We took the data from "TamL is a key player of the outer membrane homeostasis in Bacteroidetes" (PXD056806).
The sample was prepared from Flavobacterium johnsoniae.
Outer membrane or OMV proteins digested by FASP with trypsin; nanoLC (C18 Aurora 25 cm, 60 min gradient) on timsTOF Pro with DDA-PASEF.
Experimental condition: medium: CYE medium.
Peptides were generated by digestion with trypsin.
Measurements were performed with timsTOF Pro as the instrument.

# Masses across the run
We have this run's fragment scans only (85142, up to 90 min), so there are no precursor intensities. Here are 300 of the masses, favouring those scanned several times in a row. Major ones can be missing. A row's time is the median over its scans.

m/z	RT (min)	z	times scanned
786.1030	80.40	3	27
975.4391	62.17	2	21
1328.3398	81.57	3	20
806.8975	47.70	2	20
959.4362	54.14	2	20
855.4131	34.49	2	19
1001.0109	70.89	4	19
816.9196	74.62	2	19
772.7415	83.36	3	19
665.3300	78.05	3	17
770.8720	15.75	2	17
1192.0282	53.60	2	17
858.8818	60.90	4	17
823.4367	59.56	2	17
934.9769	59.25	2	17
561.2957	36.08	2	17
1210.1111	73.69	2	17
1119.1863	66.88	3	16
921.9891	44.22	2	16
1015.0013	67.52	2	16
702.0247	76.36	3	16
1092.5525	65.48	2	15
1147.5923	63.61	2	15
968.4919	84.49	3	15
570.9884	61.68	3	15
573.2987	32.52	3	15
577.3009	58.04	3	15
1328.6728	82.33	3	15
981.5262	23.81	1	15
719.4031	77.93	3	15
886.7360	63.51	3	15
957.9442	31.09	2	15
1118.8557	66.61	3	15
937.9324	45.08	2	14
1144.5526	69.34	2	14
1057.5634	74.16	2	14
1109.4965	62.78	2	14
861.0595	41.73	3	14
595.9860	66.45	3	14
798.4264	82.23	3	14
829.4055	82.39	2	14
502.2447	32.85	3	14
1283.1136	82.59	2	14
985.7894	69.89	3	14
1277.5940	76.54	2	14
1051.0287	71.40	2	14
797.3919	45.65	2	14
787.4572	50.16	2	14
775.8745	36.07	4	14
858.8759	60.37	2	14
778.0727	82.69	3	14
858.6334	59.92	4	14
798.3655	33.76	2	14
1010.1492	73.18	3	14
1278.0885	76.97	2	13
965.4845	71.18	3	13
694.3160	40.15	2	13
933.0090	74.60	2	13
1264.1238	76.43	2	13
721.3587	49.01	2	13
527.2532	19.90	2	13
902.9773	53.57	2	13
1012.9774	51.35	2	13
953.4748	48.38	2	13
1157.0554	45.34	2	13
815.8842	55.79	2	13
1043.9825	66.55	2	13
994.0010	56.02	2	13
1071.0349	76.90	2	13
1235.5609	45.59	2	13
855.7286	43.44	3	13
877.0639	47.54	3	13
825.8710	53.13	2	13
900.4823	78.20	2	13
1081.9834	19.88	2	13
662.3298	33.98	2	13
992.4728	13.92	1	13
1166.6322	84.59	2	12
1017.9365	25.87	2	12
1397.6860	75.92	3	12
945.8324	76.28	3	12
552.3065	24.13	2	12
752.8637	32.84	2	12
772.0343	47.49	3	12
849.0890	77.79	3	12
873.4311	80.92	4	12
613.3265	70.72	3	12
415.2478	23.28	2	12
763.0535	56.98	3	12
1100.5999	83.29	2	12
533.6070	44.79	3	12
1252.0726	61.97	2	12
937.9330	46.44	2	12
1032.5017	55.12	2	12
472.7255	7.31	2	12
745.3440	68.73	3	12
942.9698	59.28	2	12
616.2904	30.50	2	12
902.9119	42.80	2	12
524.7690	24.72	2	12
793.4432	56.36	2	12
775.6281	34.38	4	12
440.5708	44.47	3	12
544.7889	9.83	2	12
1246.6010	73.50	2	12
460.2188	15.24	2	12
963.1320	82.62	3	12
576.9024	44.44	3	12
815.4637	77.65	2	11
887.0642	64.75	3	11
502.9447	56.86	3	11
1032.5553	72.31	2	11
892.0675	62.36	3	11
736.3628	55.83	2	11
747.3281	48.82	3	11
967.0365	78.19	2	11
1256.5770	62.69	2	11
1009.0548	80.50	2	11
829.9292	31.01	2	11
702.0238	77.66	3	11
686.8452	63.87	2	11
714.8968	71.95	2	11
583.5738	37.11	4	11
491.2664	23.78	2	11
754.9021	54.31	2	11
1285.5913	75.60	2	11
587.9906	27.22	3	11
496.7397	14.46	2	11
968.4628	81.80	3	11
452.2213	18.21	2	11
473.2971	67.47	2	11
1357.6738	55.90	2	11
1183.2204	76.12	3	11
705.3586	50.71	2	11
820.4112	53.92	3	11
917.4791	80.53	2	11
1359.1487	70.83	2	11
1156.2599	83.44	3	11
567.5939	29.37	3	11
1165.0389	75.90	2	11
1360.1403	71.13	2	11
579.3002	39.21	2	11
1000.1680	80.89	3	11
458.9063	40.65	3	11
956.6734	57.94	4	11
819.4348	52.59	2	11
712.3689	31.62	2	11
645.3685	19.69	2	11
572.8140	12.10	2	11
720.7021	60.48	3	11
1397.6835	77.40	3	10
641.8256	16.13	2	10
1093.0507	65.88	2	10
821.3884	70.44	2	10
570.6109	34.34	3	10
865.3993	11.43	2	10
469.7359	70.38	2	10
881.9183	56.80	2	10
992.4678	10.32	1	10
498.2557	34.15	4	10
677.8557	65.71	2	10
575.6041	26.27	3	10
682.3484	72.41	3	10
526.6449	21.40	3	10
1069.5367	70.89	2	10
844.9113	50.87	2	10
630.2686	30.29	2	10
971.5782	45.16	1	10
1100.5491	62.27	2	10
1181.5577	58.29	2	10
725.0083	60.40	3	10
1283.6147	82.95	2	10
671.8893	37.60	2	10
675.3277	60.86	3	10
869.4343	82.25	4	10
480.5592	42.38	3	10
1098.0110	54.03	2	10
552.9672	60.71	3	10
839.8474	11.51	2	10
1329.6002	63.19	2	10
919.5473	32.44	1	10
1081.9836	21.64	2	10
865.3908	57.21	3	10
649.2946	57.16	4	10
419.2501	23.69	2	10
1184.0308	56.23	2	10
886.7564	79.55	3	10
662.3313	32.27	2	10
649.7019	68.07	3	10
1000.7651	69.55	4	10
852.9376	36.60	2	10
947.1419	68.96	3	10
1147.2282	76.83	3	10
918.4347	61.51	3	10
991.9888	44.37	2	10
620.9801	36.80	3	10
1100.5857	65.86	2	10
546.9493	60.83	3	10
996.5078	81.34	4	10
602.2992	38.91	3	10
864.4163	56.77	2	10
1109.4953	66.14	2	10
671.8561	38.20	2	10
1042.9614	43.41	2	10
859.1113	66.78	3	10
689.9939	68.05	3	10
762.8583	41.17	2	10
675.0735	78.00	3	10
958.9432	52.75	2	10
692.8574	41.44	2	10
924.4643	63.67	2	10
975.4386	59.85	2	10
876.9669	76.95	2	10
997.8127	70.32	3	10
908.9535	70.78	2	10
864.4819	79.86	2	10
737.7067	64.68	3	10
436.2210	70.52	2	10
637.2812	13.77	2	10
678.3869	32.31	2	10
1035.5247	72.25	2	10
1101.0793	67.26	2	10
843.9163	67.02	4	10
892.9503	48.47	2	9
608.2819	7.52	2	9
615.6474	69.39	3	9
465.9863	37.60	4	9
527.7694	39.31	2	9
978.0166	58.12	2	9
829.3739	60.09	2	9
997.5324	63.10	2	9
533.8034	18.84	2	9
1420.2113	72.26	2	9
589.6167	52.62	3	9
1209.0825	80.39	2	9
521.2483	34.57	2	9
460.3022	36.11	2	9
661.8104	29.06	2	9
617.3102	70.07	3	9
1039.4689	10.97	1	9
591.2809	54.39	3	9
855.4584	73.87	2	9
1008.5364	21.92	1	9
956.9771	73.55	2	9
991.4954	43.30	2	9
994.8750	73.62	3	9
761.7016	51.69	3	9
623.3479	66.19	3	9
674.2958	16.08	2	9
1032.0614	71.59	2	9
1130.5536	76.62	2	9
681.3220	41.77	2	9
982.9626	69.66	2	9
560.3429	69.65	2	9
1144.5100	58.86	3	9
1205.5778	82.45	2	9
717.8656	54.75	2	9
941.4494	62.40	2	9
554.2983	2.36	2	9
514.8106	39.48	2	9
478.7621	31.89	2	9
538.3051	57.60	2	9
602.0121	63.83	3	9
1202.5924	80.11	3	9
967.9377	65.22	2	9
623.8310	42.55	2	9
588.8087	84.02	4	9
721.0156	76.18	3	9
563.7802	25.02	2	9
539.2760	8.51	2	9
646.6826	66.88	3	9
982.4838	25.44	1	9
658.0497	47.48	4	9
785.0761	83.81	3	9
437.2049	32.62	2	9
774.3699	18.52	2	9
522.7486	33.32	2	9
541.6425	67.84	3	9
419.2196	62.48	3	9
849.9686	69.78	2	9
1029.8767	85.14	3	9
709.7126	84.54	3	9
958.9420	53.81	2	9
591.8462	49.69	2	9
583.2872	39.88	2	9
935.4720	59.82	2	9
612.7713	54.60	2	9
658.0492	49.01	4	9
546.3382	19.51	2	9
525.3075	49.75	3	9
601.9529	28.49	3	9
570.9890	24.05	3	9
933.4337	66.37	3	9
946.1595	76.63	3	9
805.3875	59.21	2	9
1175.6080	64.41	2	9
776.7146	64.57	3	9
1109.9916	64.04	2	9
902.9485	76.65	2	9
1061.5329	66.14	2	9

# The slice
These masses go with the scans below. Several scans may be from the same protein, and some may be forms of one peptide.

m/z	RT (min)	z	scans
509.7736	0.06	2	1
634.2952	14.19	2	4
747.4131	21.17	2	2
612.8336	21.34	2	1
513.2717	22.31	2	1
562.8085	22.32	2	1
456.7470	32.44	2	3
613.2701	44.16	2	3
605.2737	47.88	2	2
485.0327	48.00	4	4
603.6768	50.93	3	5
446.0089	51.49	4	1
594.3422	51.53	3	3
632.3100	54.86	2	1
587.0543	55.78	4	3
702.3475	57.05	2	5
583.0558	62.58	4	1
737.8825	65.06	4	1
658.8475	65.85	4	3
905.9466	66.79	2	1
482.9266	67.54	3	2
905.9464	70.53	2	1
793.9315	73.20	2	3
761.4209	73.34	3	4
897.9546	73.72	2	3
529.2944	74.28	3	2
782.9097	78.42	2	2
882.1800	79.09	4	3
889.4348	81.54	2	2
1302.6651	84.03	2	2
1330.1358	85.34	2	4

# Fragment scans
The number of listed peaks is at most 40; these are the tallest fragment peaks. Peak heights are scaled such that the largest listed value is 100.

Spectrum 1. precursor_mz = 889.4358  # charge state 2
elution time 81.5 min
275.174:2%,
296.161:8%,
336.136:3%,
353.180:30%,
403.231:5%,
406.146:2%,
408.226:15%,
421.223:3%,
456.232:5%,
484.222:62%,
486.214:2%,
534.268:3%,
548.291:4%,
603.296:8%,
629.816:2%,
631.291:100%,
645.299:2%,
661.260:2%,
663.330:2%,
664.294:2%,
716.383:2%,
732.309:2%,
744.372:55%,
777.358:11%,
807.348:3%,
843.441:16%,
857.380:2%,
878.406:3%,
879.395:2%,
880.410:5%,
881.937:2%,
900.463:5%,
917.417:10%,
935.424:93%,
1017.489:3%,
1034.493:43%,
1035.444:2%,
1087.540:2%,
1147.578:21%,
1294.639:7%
Fragment matches: y3 (275.174) | y4 (403.231) | y5 (534.268) | y7 (777.358) | y8 (878.406) | y9 (935.424) | y10 (1034.493) | y11 (1147.578) | y12 (1294.639) | b3 (296.161) | b4 (353.180) | b5 (484.222) | b6 (631.291) | b7 (744.372) | b8 (843.441) | b9 (900.463) | y6-NH3 (645.299) | y9-H2O (917.417) | a6 (603.296) | a7 (716.383) | internal-GMF (336.136)
Possible peptides:
1. [Gln->pyro-Glu]-QALGMFLVGTDQMQAGK, secure, 99%

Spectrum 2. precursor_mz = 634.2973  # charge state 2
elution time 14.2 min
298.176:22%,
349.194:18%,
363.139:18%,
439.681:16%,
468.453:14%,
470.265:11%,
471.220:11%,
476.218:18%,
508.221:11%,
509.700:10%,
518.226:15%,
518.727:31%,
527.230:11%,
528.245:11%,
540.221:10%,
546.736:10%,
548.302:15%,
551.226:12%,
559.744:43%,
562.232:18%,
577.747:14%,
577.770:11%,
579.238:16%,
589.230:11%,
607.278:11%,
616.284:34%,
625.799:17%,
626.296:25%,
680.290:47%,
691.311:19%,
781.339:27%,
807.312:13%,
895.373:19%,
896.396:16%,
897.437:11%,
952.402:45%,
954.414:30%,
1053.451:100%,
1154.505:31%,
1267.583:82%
Fragment matches: y3 (349.194) | y5 (579.238) | y6 (680.290) | y7 (781.339) | y8 (895.373) | y9 (952.402) | y10 (1053.451) | y10++ (527.230) | y11 (1154.505) | y11++ (577.747) | y8-NH3++ (439.681) | y10-H2O++ (518.226) | b3-H2O (298.176) | precursor (1267.583)
Possible peptides:
1. ITTGNTTDDMAK, secure, 99%

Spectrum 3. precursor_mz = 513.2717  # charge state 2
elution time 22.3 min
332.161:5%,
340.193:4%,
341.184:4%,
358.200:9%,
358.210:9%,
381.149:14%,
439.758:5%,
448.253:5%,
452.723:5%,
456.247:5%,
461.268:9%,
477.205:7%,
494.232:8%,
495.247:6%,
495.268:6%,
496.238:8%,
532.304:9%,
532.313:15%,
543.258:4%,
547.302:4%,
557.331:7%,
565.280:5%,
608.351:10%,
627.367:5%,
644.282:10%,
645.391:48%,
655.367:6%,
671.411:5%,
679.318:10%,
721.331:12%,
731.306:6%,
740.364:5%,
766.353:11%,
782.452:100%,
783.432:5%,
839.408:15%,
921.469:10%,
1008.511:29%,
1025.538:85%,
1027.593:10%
Fragment matches: y4 (461.268) | y5 (532.313) | y6 (645.391) | y7 (782.452) | y8++ (456.247) | b3 (381.149) | b4 (494.232) | b5 (565.280) | b6 (679.318) | b7 (766.353) | b4-NH3 (477.205) | precursor (1025.538)
Possible peptides:
1. NEHLANSLK, secure, 99%

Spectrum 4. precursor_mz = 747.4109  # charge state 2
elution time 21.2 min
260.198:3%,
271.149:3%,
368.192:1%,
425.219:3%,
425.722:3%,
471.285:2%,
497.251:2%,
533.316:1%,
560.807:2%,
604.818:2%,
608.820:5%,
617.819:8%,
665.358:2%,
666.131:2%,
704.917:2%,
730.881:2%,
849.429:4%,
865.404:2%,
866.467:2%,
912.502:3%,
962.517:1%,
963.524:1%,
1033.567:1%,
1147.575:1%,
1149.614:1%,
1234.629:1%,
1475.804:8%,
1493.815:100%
Against scan 3, the neutral mass is about 468.28 Da heavier. Moved by the same mass: that scan's b3 to 849.429 (b7 here), b4 to 962.517 (b8 here), b5 to 1033.567 (b9 here), b6 to 1147.575 (b10 here), b7 to 1234.629 (b11 here).
Fragment matches: y2 (260.198) | b2 (271.149) | b7 (849.429) | b7++ (425.219) | b8 (962.517) | b9 (1033.567) | b10 (1147.575) | b11 (1234.629) | b11++ (617.819) | b11-H2O++ (608.820) | b12-H2O++ (665.358) | precursor (1493.815)
Possible peptides:
1. NRVVNEHLANSLK, secure, 99%

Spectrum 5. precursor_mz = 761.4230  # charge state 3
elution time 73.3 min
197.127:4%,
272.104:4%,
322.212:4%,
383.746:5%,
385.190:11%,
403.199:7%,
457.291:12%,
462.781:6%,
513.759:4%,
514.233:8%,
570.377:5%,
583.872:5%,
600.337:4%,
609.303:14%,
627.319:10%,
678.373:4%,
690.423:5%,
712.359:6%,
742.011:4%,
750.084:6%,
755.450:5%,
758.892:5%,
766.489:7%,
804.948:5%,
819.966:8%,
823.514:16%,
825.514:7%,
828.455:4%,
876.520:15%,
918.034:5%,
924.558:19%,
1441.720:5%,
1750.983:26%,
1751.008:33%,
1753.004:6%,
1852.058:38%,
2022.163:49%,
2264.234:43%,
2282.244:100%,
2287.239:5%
Fragment matches: y4 (457.291) | y5 (570.377) | y7 (766.489) | y7++ (383.746) | y8 (823.514) | y9 (924.558) | y9++ (462.781) | y13++ (690.423) | y16 (1751.008) | y17 (1852.058) | y19 (2022.163) | b14++ (758.892) | y17-NH3++ (918.034) | b5-H2O (514.233) | b6-H2O (627.319) | b13-H2O (1441.720) | precursor (2282.244) | internal-PV (197.127) | internal-MGLT (403.199)
Possible peptides:
1. EMGLTIEEVDKLTGPVIGRPK, probable, 90%

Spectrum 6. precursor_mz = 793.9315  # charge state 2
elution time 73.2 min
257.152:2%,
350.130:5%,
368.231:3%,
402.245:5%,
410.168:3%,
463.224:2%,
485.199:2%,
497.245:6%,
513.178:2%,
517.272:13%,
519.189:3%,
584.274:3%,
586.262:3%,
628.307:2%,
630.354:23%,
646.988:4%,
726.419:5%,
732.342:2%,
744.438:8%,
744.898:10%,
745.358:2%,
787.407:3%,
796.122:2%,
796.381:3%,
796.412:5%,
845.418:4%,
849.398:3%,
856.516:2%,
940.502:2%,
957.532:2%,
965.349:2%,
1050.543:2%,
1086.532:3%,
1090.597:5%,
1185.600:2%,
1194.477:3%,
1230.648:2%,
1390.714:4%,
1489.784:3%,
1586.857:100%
Fragment matches: y3 (402.245) | y4 (517.272) | y5 (630.354) | y7 (856.516) | y12 (1390.714) | b5 (497.245) | b6 (584.274) | b11 (1185.600) | y6-NH3 (726.419) | precursor (1586.857) | internal-PGQDS (485.199)
Possible peptides:
1. VPGQDSFIILN[Deamidated]NIR, secure, 98%

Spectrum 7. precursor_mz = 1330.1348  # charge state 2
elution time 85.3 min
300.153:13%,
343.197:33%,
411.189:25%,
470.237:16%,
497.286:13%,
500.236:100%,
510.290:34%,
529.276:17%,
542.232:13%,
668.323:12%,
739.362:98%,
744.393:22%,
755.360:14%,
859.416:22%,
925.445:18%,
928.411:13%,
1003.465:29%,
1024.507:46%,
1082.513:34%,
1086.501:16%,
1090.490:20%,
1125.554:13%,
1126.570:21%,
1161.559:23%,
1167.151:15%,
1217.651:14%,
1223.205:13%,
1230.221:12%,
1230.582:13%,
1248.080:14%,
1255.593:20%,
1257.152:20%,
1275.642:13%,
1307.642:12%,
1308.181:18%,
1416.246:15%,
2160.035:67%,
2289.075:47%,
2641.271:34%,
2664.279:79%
Fragment matches: y4 (510.290) | y6 (744.393) | y7 (859.416) | y9 (1003.465) | y10 (1090.490) | y20 (2160.035) | y21 (2289.075) | b5 (500.236) | b7 (668.323) | b8 (739.362) | b9 (925.445) | b10 (1024.507) | b11 (1125.554) | internal-EGL (300.153)
Possible peptides:
1. AEGLEPAAWVTEMLASGSDSFYTVK, secure, 99%

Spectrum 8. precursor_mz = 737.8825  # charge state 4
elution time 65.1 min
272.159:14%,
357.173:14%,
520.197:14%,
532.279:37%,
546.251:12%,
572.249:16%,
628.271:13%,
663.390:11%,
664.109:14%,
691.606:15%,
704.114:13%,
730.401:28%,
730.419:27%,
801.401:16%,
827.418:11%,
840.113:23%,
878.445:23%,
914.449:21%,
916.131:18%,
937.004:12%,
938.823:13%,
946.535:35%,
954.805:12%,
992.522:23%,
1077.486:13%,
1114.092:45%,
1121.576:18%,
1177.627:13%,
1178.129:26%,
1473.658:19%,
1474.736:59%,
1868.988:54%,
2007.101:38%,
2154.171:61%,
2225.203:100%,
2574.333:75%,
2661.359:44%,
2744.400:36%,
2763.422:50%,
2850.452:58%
Fragment matches: y4 (532.279) | y6 (730.419) | y17++ (946.535) | y18 (2007.101) | y19 (2154.171) | y20 (2225.203) | y21++ (1177.627) | y23 (2574.333) | y24 (2661.359) | y25-H2O (2744.400) | b4-H2O (357.173) | internal-TGL (272.159) | y21++ isotope (1178.129)
Possible peptides:
1. VSTSGYEAFDTGLLQHGKDVIVVNKDR, probable, 90%

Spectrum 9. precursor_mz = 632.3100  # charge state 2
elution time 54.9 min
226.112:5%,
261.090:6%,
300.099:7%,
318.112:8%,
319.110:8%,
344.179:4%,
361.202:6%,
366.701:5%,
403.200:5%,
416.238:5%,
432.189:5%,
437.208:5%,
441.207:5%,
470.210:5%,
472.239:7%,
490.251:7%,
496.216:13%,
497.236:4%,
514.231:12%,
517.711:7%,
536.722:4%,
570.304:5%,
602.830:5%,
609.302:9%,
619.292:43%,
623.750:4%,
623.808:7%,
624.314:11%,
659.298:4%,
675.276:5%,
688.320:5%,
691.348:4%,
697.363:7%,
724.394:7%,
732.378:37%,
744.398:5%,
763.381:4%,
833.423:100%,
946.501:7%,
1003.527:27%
Relative to scan 5, the neutral mass is about 1018.64 Da lighter. Moved by the same mass: that scan's y16 to 732.378 (y6 here), y17 to 833.423 (y7 here), y19 to 1003.527 (y9 here).
Fragment matches: y3 (361.202) | y4 (490.251) | y5 (619.292) | y6 (732.378) | y7 (833.423) | y8 (946.501) | y9 (1003.527) | b2 (261.090) | b3 (318.112) | y3-NH3 (344.179) | y4-H2O (472.239) | b3-H2O (300.099) | b5-H2O (514.231) | internal-MGLT (403.200)
Possible peptides:
1. EMGLTIEEVDK, secure, 99%

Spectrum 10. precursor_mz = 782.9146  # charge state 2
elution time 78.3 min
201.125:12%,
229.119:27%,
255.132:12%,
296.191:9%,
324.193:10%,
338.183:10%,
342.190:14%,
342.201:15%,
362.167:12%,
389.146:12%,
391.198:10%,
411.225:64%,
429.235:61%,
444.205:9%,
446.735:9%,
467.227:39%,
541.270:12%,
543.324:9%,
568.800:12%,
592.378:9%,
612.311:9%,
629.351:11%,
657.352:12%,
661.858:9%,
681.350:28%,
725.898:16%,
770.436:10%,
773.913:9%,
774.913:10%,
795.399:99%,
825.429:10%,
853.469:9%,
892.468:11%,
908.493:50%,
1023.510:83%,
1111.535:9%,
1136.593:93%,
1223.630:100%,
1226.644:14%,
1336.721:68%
Fragment matches: y2 (338.183) | y3 (467.227) | y5 (681.350) | y6 (795.399) | y7 (908.493) | y8 (1023.510) | y9 (1136.593) | y9++ (568.800) | y10 (1223.630) | y10++ (612.311) | y11 (1336.721) | b2 (229.119) | b3 (342.201) | b4 (429.235) | b6 (657.352) | b7 (770.436) | b3-H2O (324.193) | b4-H2O (411.225) | a2 (201.125) | a6 (629.351) | precursor-H2O++ (773.913)
Possible peptides:
1. DILSLDLNTLEYR, secure, 99%

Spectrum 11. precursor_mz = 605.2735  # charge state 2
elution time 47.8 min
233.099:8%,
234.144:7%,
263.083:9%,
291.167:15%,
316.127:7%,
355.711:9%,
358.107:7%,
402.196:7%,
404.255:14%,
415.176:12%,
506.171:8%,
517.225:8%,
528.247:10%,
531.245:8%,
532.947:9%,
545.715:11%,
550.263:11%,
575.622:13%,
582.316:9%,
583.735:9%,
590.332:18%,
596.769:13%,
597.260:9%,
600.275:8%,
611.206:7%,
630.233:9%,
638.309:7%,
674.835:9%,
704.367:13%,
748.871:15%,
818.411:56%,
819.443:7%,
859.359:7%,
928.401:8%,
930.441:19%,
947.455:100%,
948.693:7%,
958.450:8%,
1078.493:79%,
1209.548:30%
Fragment matches: y2 (234.144) | y3 (291.167) | y4 (404.255) | y5 (590.332) | y6 (704.367) | y7 (818.411) | y8 (947.455) | y9 (1078.493) | b2 (263.083) | b4 (506.171) | y8-NH3 (930.441) | y9-NH3++ (531.245) | precursor-NH3++ (596.769)
Possible peptides:
1. MMENNWLGSK, secure, 99%

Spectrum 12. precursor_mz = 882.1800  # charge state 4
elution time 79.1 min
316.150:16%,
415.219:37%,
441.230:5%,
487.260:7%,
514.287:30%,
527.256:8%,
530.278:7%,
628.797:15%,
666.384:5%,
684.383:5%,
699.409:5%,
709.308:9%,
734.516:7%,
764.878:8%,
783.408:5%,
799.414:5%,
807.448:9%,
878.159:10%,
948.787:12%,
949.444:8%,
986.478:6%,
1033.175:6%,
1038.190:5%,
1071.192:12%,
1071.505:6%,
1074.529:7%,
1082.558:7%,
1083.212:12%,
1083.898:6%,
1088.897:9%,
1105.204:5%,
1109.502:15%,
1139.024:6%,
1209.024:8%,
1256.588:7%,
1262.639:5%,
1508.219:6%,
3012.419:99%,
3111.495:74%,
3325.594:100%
Fragment matches: y10 (1256.588) | y10++ (628.797) | y19++ (1139.024) | y26 (3012.419) | y27 (3111.495) | y29 (3325.594) | b3 (316.150) | b4 (415.219) | b5 (514.287) | b7 (684.383) | b8 (799.414) | y6-H2O (783.408) | b7-H2O (666.384)
Possible peptides:
1. TVDVVGLDTLVHVANGIYENC[Carbamidomethyl]PNDEQHELFK, probable, 90%

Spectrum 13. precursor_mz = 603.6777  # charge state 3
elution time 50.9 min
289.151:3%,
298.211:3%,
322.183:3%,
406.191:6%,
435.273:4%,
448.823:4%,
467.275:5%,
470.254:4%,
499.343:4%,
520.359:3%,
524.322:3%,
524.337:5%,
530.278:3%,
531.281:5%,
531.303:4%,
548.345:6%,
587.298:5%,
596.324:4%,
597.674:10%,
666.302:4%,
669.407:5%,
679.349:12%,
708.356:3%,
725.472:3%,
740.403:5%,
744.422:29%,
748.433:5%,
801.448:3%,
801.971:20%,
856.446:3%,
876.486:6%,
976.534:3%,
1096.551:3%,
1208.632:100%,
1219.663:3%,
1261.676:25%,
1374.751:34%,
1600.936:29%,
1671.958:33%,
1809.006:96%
Fragment matches: y5 (669.407) | y7++ (467.275) | y9++ (531.303) | y11 (1261.676) | y12 (1374.751) | y13++ (744.422) | y14 (1600.936) | y15 (1671.958) | b3 (322.183) | b4 (435.273) | b5 (548.345) | b7 (748.433) | b9 (876.486) | y4-NH3 (524.337) | y10-NH3++ (587.298) | b8-H2O (801.448) | a5 (520.359) | precursor-H2O+++ (597.674) | precursor (1809.006) | internal-ALL (298.211)
Possible peptides:
1. HALLLAEAGYTQPIRR, secure, 99%

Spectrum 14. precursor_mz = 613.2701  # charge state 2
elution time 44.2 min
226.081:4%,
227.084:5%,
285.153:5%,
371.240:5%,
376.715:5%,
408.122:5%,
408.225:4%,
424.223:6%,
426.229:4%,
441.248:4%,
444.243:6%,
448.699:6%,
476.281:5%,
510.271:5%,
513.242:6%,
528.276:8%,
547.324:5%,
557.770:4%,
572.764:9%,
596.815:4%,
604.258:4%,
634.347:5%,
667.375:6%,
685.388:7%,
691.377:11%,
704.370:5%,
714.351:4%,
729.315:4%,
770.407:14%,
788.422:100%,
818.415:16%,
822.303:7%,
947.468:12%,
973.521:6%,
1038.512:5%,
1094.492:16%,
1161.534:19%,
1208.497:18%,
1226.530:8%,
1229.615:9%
Relative to scan 11, the neutral mass is about 15.99 Da heavier. The peaks in common include that scan's y6, y7 and y8. Shifted by that mass: that scan's y9 to 1094.492.
Fragment matches: y6 (704.370) | y7 (818.415) | y8 (947.468) | y9 (1094.492) | b3 (408.122) | b6 (822.303) | precursor-H2O++ (604.258)
Possible peptides:
1. MM[Oxidation]ENNWLGSK, probable, 90%
2. M[Oxidation]MENNWLGSK, outside chance, 10%

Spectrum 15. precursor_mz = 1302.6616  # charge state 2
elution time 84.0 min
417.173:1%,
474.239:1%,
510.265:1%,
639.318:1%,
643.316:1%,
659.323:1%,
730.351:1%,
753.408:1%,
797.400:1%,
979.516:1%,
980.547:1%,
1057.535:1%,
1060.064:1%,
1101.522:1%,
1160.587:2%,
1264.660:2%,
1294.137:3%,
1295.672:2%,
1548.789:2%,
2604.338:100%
Fragment matches: y14 (1548.789) | b8-H2O (797.400) | precursor-NH3++ (1294.137) | precursor (2604.338)
Possible peptides:
1. VWSNSGAIIQDLGDGILNLEFQSK, uncertain, 60%

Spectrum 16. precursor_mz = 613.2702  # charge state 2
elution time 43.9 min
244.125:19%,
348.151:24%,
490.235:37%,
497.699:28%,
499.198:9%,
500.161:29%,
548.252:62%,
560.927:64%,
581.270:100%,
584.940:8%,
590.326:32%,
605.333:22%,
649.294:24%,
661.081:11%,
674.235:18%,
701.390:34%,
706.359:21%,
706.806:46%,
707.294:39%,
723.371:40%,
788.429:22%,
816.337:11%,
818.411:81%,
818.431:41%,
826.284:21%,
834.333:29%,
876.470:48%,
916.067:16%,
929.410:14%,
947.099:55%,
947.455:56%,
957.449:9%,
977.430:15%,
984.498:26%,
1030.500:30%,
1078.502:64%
Relative to scan 11, this peptide measures about 15.99 Da heavier. Recurring here: that scan's y5, y7, y8 and y9.
Fragment matches: y5 (590.326) | y7 (818.411) | y8 (947.455) | y9 (1078.502) | precursor-CH4SO++ (581.270)
Possible peptides:
1. M[Oxidation]MENNWLGSK, probable, 85%

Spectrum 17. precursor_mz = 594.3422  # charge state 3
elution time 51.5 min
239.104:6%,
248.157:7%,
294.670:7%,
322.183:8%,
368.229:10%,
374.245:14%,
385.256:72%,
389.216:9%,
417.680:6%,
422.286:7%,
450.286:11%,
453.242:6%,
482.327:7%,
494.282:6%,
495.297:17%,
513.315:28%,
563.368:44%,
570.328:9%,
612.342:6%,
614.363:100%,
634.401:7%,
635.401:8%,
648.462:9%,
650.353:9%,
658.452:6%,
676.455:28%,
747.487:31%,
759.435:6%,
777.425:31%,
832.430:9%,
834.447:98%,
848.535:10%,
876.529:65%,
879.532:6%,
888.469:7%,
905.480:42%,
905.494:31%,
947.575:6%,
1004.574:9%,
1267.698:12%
Fragment matches: y3 (385.256) | y4 (513.315) | y5 (614.363) | y6 (777.425) | y6++ (389.216) | y7 (834.447) | y8 (905.480) | y8++ (453.242) | b4 (450.286) | b5 (563.368) | b6 (676.455) | b7 (747.487) | b7++ (374.245) | b8 (876.529) | b9 (947.575) | b10 (1004.574) | y3-NH3 (368.229) | y8-NH3 (888.469) | b10-NH3++ (494.282) | a4 (422.286) | a8 (848.535)
Possible peptides:
1. KHALLLAEAGYTQPIR, secure, 99%

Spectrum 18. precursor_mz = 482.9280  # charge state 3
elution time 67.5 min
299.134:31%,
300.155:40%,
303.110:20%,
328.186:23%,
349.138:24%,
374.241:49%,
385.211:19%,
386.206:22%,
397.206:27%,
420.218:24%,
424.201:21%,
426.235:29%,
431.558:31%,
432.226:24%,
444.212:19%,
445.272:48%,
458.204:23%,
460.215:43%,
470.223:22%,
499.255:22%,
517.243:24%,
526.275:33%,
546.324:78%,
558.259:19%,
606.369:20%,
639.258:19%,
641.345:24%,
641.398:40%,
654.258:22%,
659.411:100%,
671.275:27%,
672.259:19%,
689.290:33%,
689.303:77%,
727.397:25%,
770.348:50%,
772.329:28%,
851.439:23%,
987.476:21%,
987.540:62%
Fragment matches: y3 (374.241) | y4 (445.272) | y5 (546.324) | y6 (659.411) | y10 (987.540) | b4 (460.215) | b5 (517.243) | b7 (689.290) | y6-H2O (641.398) | b7-H2O (671.275) | b7-NH3 (672.259) | b8-H2O (770.348) | a4 (432.226) | internal-DVL (328.186)
Possible peptides:
1. MNTIGGDVLTAINK, secure, 99%

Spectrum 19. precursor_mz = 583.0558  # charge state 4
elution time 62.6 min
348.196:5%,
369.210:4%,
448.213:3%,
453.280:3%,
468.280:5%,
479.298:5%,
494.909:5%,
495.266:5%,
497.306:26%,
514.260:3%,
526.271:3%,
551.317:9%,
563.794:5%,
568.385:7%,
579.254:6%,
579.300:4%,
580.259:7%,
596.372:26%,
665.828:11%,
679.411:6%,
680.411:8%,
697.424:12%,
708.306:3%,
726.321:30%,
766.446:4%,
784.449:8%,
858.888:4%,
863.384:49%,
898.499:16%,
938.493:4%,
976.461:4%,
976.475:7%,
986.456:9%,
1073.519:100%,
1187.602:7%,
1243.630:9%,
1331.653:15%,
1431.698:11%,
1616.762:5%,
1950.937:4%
Fragment matches: y4 (448.213) | y5 (579.254) | y6 (726.321) | y7 (863.384) | y8 (976.461) | y9 (1073.519) | y11 (1243.630) | y12++ (665.828) | y13 (1431.698) | b5 (497.306) | b6 (596.372) | b7 (697.424) | b8 (784.449) | b9 (898.499) | y6-H2O (708.306) | y16-NH3++ (858.888) | b5-H2O (479.298) | b7-H2O (679.411) | b8-H2O (766.446) | b12-NH3++ (563.794) | internal-PGTL (369.210) | internal-PGTLV (468.280) | internal-PIHF (495.266)
Possible peptides:
1. KPGTLVTSNTSGIPIHFMSEGR, secure, 99%

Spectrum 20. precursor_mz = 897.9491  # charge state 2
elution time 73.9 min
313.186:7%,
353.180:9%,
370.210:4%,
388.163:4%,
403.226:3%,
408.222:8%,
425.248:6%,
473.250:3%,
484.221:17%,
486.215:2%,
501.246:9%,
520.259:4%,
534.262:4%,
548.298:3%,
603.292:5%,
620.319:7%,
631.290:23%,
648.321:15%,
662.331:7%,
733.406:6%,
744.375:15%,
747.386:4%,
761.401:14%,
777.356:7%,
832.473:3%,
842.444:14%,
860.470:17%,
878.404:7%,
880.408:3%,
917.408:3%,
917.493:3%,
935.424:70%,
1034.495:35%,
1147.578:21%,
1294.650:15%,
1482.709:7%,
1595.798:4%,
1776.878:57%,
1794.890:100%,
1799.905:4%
Compared with scan 1, the neutral mass is about 17.03 Da heavier. Recurring here: that scan's y4, y7, y8, y9, y10, y11 and y12. Moved by the same mass: that scan's b3 to 313.186, b4 to 370.210, b5 to 501.246, b6 to 648.321, b7 to 761.401.
Fragment matches: y4 (403.226) | y6 (662.331) | y7 (777.356) | y8 (878.404) | y9 (935.424) | y10 (1034.495) | y11 (1147.578) | y12 (1294.650) | y14 (1482.709) | y15 (1595.798) | b3 (313.186) | b4 (370.210) | b5 (501.246) | b6 (648.321) | b7 (761.401) | b8 (860.470) | b9 (917.493) | y9-H2O (917.408) | b4-NH3 (353.180) | b5-NH3 (484.221) | b6-NH3 (631.290) | b7-NH3 (744.375) | a6 (620.319) | a7 (733.406) | a8 (832.473) | precursor (1794.890) | internal-QMQ (388.163)
Possible peptides:
1. QALGMFLVGTDQMQAGK, secure, 99%

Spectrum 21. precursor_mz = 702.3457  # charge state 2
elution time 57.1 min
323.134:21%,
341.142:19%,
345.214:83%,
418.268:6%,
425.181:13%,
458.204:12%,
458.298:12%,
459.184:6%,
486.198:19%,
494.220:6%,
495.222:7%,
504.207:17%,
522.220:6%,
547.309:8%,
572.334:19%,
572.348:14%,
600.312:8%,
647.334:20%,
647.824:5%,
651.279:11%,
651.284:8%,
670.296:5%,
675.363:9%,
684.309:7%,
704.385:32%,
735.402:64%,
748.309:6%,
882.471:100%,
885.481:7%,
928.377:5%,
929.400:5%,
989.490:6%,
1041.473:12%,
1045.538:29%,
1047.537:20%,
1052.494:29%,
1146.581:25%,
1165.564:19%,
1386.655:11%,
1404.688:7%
Fragment matches: y3 (345.214) | y4 (458.298) | y6 (735.402) | y7 (882.471) | y8 (1045.538) | y9 (1146.581) | b5 (522.220) | y10-H2O++ (600.312) | b4-H2O (341.142) | b5-H2O (504.207) | b6-H2O (651.279) | b8-H2O (928.377) | b9-H2O (1041.473) | internal-FYN (425.181)
Possible peptides:
1. EGATYFYNIPTK, secure, 99%

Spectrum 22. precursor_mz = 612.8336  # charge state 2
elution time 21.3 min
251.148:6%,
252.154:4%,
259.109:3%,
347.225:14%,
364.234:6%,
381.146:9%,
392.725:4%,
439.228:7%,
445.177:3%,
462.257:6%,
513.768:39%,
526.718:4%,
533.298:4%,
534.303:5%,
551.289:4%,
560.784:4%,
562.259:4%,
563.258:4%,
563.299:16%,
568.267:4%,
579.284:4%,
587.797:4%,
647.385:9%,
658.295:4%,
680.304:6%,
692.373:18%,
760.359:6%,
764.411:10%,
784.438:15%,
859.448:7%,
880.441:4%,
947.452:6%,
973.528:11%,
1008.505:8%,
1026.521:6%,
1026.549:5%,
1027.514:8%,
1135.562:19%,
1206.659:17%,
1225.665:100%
Fragment matches: y3 (347.225) | y4 (462.257) | y5 (533.298) | y9 (1026.521) | y9++ (513.768) | y10++ (563.299) | b5 (579.284) | b6 (692.373) | y9-H2O (1008.505) | b5-NH3 (562.259) | b9-H2O (947.452)
Possible peptides:
1. VVNEHLAN[Deamidated]SLK, secure, 98%

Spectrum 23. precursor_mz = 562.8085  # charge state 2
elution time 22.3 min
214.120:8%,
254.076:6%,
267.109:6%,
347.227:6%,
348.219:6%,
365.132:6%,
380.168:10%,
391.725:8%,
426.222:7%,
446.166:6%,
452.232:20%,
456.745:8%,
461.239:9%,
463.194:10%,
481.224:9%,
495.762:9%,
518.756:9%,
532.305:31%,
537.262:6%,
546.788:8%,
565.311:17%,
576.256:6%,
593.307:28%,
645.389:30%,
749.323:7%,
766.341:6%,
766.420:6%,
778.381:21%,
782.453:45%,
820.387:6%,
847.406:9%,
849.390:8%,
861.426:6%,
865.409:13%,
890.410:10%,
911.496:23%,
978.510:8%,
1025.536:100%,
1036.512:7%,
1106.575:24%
Against scan 3, the neutral mass is about 99.07 Da heavier. Shared peaks include scan 3's y5, y6 and y7. Moved by the same mass: scan 3's b4 to 593.307 (b5 here), b6 to 778.381 (b7 here), b7 to 865.409 (b8 here).
Fragment matches: y3 (347.227) | y5 (532.305) | y6 (645.389) | y7 (782.453) | y7++ (391.725) | y8 (911.496) | y9 (1025.536) | b2 (214.120) | b5 (593.307) | b7 (778.381) | b8 (865.409) | b9 (978.510) | b4-NH3 (463.194) | b8-H2O (847.406) | a5 (565.311) | internal-EH (267.109)
Possible peptides:
1. VNEHLANSLK, secure, 99%

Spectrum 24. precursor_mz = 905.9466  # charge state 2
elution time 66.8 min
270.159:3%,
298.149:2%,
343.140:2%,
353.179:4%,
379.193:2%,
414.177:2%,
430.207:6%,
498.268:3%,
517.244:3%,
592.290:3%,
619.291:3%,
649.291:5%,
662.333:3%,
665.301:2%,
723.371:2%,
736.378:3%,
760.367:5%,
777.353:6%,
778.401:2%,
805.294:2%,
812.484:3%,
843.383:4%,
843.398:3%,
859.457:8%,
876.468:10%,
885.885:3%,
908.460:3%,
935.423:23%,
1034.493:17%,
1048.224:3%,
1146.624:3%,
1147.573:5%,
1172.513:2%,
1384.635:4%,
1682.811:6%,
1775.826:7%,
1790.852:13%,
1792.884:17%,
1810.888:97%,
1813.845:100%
Relative to scan 20, the neutral mass is about 15.99 Da heavier. The peaks in common include scan 20's y6, y7, y9, y10 and y11. Shifted by that mass: scan 20's b5 to 517.244, b8 to 876.468.
Fragment matches: y6 (662.333) | y7 (777.353) | y9 (935.423) | y10 (1034.493) | y11 (1147.573) | y16 (1682.811) | b5 (517.244) | b8 (876.468) | b4-NH3 (353.179) | b7-NH3 (760.367) | precursor (1810.888)
Possible peptides:
1. QALGM[Oxidation]FLVGTDQMQAGK, probable, 90%

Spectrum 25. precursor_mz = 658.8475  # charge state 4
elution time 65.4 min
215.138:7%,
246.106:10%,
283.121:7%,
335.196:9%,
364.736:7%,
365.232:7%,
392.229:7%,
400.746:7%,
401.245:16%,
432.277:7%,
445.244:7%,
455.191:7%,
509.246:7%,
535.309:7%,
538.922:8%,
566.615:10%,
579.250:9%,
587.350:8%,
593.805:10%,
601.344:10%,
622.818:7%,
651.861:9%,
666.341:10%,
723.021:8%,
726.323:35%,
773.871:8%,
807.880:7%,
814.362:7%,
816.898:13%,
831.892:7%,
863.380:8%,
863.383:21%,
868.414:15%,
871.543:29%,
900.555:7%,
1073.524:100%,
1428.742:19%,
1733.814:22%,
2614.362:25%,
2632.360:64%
Relative to scan 19, the neutral mass is about 303.17 Da heavier. Shared peaks include that scan's y5, y6, y7 and y9.
Fragment matches: y5 (579.250) | y6 (726.323) | y7 (863.383) | y9 (1073.524) | y10++ (593.805) | y15++ (816.898) | y16 (1733.814) | b3 (432.277) | b7++ (400.746) | b11++ (601.344) | b12++ (651.861) | y15-H2O++ (807.880) | b6-H2O++ (335.196) | b7-NH3++ (392.229) | b10-H2O++ (535.309) | b14-H2O (1428.742) | precursor (2632.360) | internal-TL (215.138) | internal-TSG (246.106)
Possible peptides:
1. FRKPGTLVTSNTSGIPIHFMSEGR, probable, 90%

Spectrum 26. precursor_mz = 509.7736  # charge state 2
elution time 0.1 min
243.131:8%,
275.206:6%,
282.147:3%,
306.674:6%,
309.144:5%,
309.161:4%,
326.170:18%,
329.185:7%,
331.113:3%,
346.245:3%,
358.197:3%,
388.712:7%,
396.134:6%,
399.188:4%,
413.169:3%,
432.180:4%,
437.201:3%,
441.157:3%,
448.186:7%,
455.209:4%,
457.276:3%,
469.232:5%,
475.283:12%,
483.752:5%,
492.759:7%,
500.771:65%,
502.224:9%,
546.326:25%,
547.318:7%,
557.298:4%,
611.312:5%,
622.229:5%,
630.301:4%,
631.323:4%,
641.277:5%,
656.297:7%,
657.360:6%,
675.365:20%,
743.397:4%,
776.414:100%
Fragment matches: y2 (275.206) | y3 (346.245) | y4 (475.283) | y5 (546.326) | y6 (675.365) | y7 (776.414) | y7++ (388.712) | b2 (243.131) | y4-H2O (457.276) | y6-H2O (657.360) | y6-H2O++ (329.185) | b3-H2O (326.170) | b4-H2O (455.209) | precursor-H2O++ (500.771)
Possible peptides:
1. ELTEAEAKK, secure, 99%

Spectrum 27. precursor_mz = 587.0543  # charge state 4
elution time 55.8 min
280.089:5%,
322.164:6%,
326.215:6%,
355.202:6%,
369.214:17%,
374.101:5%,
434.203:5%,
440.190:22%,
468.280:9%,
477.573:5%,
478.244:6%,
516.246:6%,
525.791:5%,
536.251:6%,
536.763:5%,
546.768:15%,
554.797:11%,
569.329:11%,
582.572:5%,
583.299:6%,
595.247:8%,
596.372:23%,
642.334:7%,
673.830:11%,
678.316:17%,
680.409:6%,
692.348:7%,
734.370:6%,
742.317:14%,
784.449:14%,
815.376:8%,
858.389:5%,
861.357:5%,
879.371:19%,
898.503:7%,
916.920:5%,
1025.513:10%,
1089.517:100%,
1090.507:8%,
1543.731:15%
Against scan 19, the neutral mass is about 15.99 Da heavier. The peaks in common include that scan's b6, b8 and b9. Shifted by that mass, divided by the ion's charge: scan 19's y5 to 595.247, y6 to 742.317, y7 to 879.371, y9 to 1089.517, y12++ to 673.830.
Fragment matches: y5 (595.247) | y6 (742.317) | y7 (879.371) | y7++ (440.190) | y9 (1089.517) | y12++ (673.830) | b6 (596.372) | b8 (784.449) | b9 (898.503) | y6-CH4SO (678.316) | y7-CH4SO (815.376) | y7-H2O (861.357) | y9-CH4SO (1025.513) | y9-H2O++ (536.251) | y14-H2O (1543.731) | b7-NH3 (680.409) | internal-PGTL (369.214) | internal-PGTLV (468.280) | internal-PGTLVT (569.329)
Possible peptides:
1. KPGTLVTSNTSGIPIHFM[Oxidation]SEGR, probable, 90%

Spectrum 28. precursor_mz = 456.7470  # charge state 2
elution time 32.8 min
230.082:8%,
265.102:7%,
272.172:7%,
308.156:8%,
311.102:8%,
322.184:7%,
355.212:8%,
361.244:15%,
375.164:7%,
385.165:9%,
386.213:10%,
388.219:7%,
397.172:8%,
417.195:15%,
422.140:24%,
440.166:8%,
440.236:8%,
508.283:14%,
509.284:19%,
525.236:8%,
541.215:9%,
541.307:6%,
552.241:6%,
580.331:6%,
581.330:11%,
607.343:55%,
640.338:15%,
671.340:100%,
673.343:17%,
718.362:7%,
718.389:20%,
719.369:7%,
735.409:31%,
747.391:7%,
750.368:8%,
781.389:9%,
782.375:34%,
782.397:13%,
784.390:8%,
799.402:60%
Fragment matches: y3 (361.244) | y4 (508.283) | y5 (671.340) | y6 (799.402) | b4 (552.241) | y5-CH4SO (607.343) | y6-H2O (781.389) | y6-NH3 (782.375) | internal-YM[Oxidation]LT (525.236)
Possible peptides:
1. IQYM[Oxidation]LTK, secure, 99%

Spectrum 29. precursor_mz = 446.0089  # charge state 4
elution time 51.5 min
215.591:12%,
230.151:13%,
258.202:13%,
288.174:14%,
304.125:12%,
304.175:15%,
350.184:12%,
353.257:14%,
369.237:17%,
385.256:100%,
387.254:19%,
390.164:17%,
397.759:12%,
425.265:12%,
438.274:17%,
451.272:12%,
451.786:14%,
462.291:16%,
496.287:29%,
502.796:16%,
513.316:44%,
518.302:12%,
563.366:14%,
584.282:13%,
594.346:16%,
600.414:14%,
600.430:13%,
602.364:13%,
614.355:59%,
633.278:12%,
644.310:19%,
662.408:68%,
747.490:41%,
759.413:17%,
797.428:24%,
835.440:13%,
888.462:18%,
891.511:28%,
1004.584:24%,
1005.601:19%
The same neutral mass as scan 17, at another charge and at about the same time. Shared peaks include that scan's b5, b7, b10, y3, y4 and y5.
Fragment matches: y3 (385.256) | y4 (513.316) | y5 (614.355) | b5 (563.366) | b7 (747.490) | b10 (1004.584) | b10++ (502.796) | y4-NH3 (496.287) | y6-H2O (759.413) | y8-NH3 (888.462)
Possible peptides:
1. KHALLLAEAGYTQPIR, probable, 90%

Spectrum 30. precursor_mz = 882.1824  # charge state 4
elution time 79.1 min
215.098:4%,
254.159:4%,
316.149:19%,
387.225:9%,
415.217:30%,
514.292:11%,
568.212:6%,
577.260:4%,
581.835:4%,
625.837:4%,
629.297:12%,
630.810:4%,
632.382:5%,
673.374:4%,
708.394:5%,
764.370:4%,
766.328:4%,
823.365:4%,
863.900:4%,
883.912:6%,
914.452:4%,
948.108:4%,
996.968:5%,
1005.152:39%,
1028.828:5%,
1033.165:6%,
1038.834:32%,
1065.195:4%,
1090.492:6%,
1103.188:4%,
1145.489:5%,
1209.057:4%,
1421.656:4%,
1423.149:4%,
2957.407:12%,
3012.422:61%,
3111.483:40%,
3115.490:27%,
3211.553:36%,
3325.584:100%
The same precursor as scan 12 and at about the same time. The peaks in common include scan 12's b3, b4, b5, y26, y27 and y29.
Fragment matches: y5 (673.374) | y24++ (1421.656) | y24+++ (948.108) | y26 (3012.422) | y27 (3111.483) | y29 (3325.584) | b3 (316.149) | b4 (415.217) | b5 (514.292) | a4 (387.225)
Possible peptides:
1. TVDVVGLDTLVHVANGIYENC[Carbamidomethyl]PNDEQHELFK, uncertain, 60%

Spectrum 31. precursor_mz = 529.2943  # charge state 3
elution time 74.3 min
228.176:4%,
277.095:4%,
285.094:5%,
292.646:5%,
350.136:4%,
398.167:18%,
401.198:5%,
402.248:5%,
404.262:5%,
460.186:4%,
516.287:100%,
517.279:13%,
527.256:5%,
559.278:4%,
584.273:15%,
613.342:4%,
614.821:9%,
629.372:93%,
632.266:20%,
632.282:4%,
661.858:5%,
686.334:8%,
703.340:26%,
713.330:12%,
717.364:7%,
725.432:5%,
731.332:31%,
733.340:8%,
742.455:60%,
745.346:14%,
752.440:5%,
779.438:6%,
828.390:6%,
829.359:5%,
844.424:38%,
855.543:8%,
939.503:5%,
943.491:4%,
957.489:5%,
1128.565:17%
Against scan 6, this peptide measures about 0.99 Da lighter. Recurring here: scan 6's b6 and y3. Shifted by that mass: that scan's y4 to 516.287, y5 to 629.372, y7 to 855.543.
Fragment matches: y3 (402.248) | y4 (516.287) | y5 (629.372) | y6 (742.455) | y7 (855.543) | b6 (584.273) | b7 (731.332) | b8 (844.424) | b9 (957.489) | y6-NH3 (725.432) | b7-H2O (713.330) | b9-H2O (939.503) | a7 (703.340) | internal-DSF (350.136) | internal-PGQD (398.167) | internal-PGQDSF (632.266)
Possible peptides:
1. VPGQDSFIILNNIR, probable, 90%

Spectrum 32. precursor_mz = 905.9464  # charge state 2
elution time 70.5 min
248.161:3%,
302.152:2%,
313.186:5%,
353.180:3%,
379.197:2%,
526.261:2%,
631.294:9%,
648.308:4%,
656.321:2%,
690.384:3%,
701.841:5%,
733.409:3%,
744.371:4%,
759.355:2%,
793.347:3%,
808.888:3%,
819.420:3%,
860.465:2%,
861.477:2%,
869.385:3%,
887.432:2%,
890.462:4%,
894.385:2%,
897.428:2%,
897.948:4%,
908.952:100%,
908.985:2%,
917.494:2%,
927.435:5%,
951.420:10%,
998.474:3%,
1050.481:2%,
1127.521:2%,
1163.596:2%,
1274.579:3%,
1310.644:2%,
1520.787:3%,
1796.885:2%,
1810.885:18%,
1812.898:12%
Relative to scan 20, the neutral mass is about 15.99 Da heavier. Shared peaks include scan 20's b3, b6, b8 and b9. Moved by the same mass: scan 20's y7 to 793.347, y8 to 894.385, y9 to 951.420, y10 to 1050.481, y11 to 1163.596.
Fragment matches: y7 (793.347) | y8 (894.385) | y9 (951.420) | y10 (1050.481) | y11 (1163.596) | y12 (1310.644) | b3 (313.186) | b6 (648.308) | b8 (860.465) | b9 (917.494) | b4-NH3 (353.180) | b6-NH3 (631.294) | b7-NH3 (744.371) | precursor-NH3++ (897.428) | precursor (1810.885) | internal-LGM (302.152)
Possible peptides:
1. QALGMFLVGTDQM[Oxidation]QAGK, probable, 90%

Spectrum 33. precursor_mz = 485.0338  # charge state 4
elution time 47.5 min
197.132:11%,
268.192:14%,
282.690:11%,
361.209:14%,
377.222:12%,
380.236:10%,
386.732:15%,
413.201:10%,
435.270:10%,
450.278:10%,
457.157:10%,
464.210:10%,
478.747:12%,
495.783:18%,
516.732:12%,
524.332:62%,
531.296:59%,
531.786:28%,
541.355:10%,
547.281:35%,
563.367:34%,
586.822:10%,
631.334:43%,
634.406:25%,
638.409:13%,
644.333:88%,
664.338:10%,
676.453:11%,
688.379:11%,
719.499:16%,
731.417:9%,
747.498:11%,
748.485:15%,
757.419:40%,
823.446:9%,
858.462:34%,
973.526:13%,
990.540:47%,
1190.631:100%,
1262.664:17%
Against scan 13, the neutral mass is about 128.09 Da heavier. Shared peaks include scan 13's y9++. Shifted by that mass: scan 13's b3 to 450.278 (b4 here), b4 to 563.367 (b5 here), b5 to 676.453 (b6 here).
Fragment matches: y4 (541.355) | y8 (990.540) | y8++ (495.783) | y9++ (531.296) | y10 (1190.631) | y11++ (631.334) | b4 (450.278) | b5 (563.367) | b6 (676.453) | b7 (747.498) | y4-NH3 (524.332) | y6-NH3++ (377.222) | y8-NH3 (973.526) | y10-H2O++ (586.822) | internal-HALL (435.270)
Possible peptides:
1. KHALLLAEAGYTQPIRR, probable, 90%

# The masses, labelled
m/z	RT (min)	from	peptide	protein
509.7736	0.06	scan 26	ELTEAEAKK	3-hydroxyacyl-CoA dehydrogenase, NAD-binding (A5FAL7)
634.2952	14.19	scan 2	ITTGNTTDDMAK	3-hydroxyacyl-CoA dehydrogenase, NAD-binding (A5FAL7)
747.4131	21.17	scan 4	NRVVNEHLANSLK	3-hydroxyacyl-CoA dehydrogenase, NAD-binding (A5FAL7)
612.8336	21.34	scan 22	VVNEHLAN[Deamidated]SLK	3-hydroxyacyl-CoA dehydrogenase, NAD-binding (A5FAL7)
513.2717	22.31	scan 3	NEHLANSLK	3-hydroxyacyl-CoA dehydrogenase, NAD-binding (A5FAL7)
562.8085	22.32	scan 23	VNEHLANSLK	3-hydroxyacyl-CoA dehydrogenase, NAD-binding (A5FAL7)
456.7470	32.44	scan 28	IQYM[Oxidation]LTK	3-hydroxyacyl-CoA dehydrogenase, NAD-binding (A5FAL7)
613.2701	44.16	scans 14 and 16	MM[Oxidation]ENNWLGSK (site uncertain)	3-hydroxyacyl-CoA dehydrogenase, NAD-binding (A5FAL7)
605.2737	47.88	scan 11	MMENNWLGSK	3-hydroxyacyl-CoA dehydrogenase, NAD-binding (A5FAL7)
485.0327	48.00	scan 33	KHALLLAEAGYTQPIRR	3-hydroxyacyl-CoA dehydrogenase, NAD-binding (A5FAL7)
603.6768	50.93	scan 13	HALLLAEAGYTQPIRR	3-hydroxyacyl-CoA dehydrogenase, NAD-binding (A5FAL7)
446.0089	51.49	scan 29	KHALLLAEAGYTQPIR	3-hydroxyacyl-CoA dehydrogenase, NAD-binding (A5FAL7)
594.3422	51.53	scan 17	KHALLLAEAGYTQPIR	3-hydroxyacyl-CoA dehydrogenase, NAD-binding (A5FAL7)
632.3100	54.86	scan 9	EMGLTIEEVDK	3-hydroxyacyl-CoA dehydrogenase, NAD-binding (A5FAL7)
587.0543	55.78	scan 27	KPGTLVTSNTSGIPIHFM[Oxidation]SEGR	3-hydroxyacyl-CoA dehydrogenase, NAD-binding (A5FAL7)
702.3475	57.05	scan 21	EGATYFYNIPTK	3-hydroxyacyl-CoA dehydrogenase, NAD-binding (A5FAL7)
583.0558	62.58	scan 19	KPGTLVTSNTSGIPIHFMSEGR	3-hydroxyacyl-CoA dehydrogenase, NAD-binding (A5FAL7)
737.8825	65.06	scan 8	VSTSGYEAFDTGLLQHGKDVIVVNKDR	3-hydroxyacyl-CoA dehydrogenase, NAD-binding (A5FAL7)
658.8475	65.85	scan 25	FRKPGTLVTSNTSGIPIHFMSEGR	3-hydroxyacyl-CoA dehydrogenase, NAD-binding (A5FAL7)
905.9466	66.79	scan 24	QALGM[Oxidation]FLVGTDQMQAGK	3-hydroxyacyl-CoA dehydrogenase, NAD-binding (A5FAL7)
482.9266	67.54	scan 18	MNTIGGDVLTAINK	3-hydroxyacyl-CoA dehydrogenase, NAD-binding (A5FAL7)
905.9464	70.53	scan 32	QALGMFLVGTDQM[Oxidation]QAGK	3-hydroxyacyl-CoA dehydrogenase, NAD-binding (A5FAL7)
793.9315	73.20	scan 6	VPGQDSFIILN[Deamidated]NIR	3-hydroxyacyl-CoA dehydrogenase, NAD-binding (A5FAL7)
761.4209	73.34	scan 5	EMGLTIEEVDKLTGPVIGRPK	3-hydroxyacyl-CoA dehydrogenase, NAD-binding (A5FAL7)
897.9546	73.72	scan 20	QALGMFLVGTDQMQAGK	3-hydroxyacyl-CoA dehydrogenase, NAD-binding (A5FAL7)
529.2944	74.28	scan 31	VPGQDSFIILNNIR	3-hydroxyacyl-CoA dehydrogenase, NAD-binding (A5FAL7)
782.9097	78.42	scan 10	DILSLDLNTLEYR	3-hydroxyacyl-CoA dehydrogenase, NAD-binding (A5FAL7)
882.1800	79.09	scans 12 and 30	TVDVVGLDTLVHVANGIYENC[Carbamidomethyl]PNDEQHELFK	3-hydroxyacyl-CoA dehydrogenase, NAD-binding (A5FAL7)
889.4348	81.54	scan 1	[Gln->pyro-Glu]-QALGMFLVGTDQMQAGK	3-hydroxyacyl-CoA dehydrogenase, NAD-binding (A5FAL7)
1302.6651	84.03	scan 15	VWSNSGAIIQDLGDGILNLEFQSK (uncertain)	3-hydroxyacyl-CoA dehydrogenase, NAD-binding (A5FAL7), if the peptide is right
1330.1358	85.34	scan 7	AEGLEPAAWVTEMLASGSDSFYTVK	3-hydroxyacyl-CoA dehydrogenase, NAD-binding (A5FAL7)

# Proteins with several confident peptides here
- Scans 1, 2, 3, 4, 5, 6, 7, 8, 9, 10, 11, 12, 13, 14, 16, 17, 18, 19, 20, 21, 22, 23, 24, 25, 26, 27, 28, 29, 31, 32 and 33: 23 peptides of 3-hydroxyacyl-CoA dehydrogenase, NAD-binding (Fjoh_4753, A5FAL7). These scans cover residues 40-48, 59-71, 86-97, 125-148, 227-247, 253-283, 291-300, 312-324, 418-454, 459-472, 501-514, 656-682, 689-705, 714-730 and 784-790 of its 796 residues. Scans 15 and 30 may belong here too.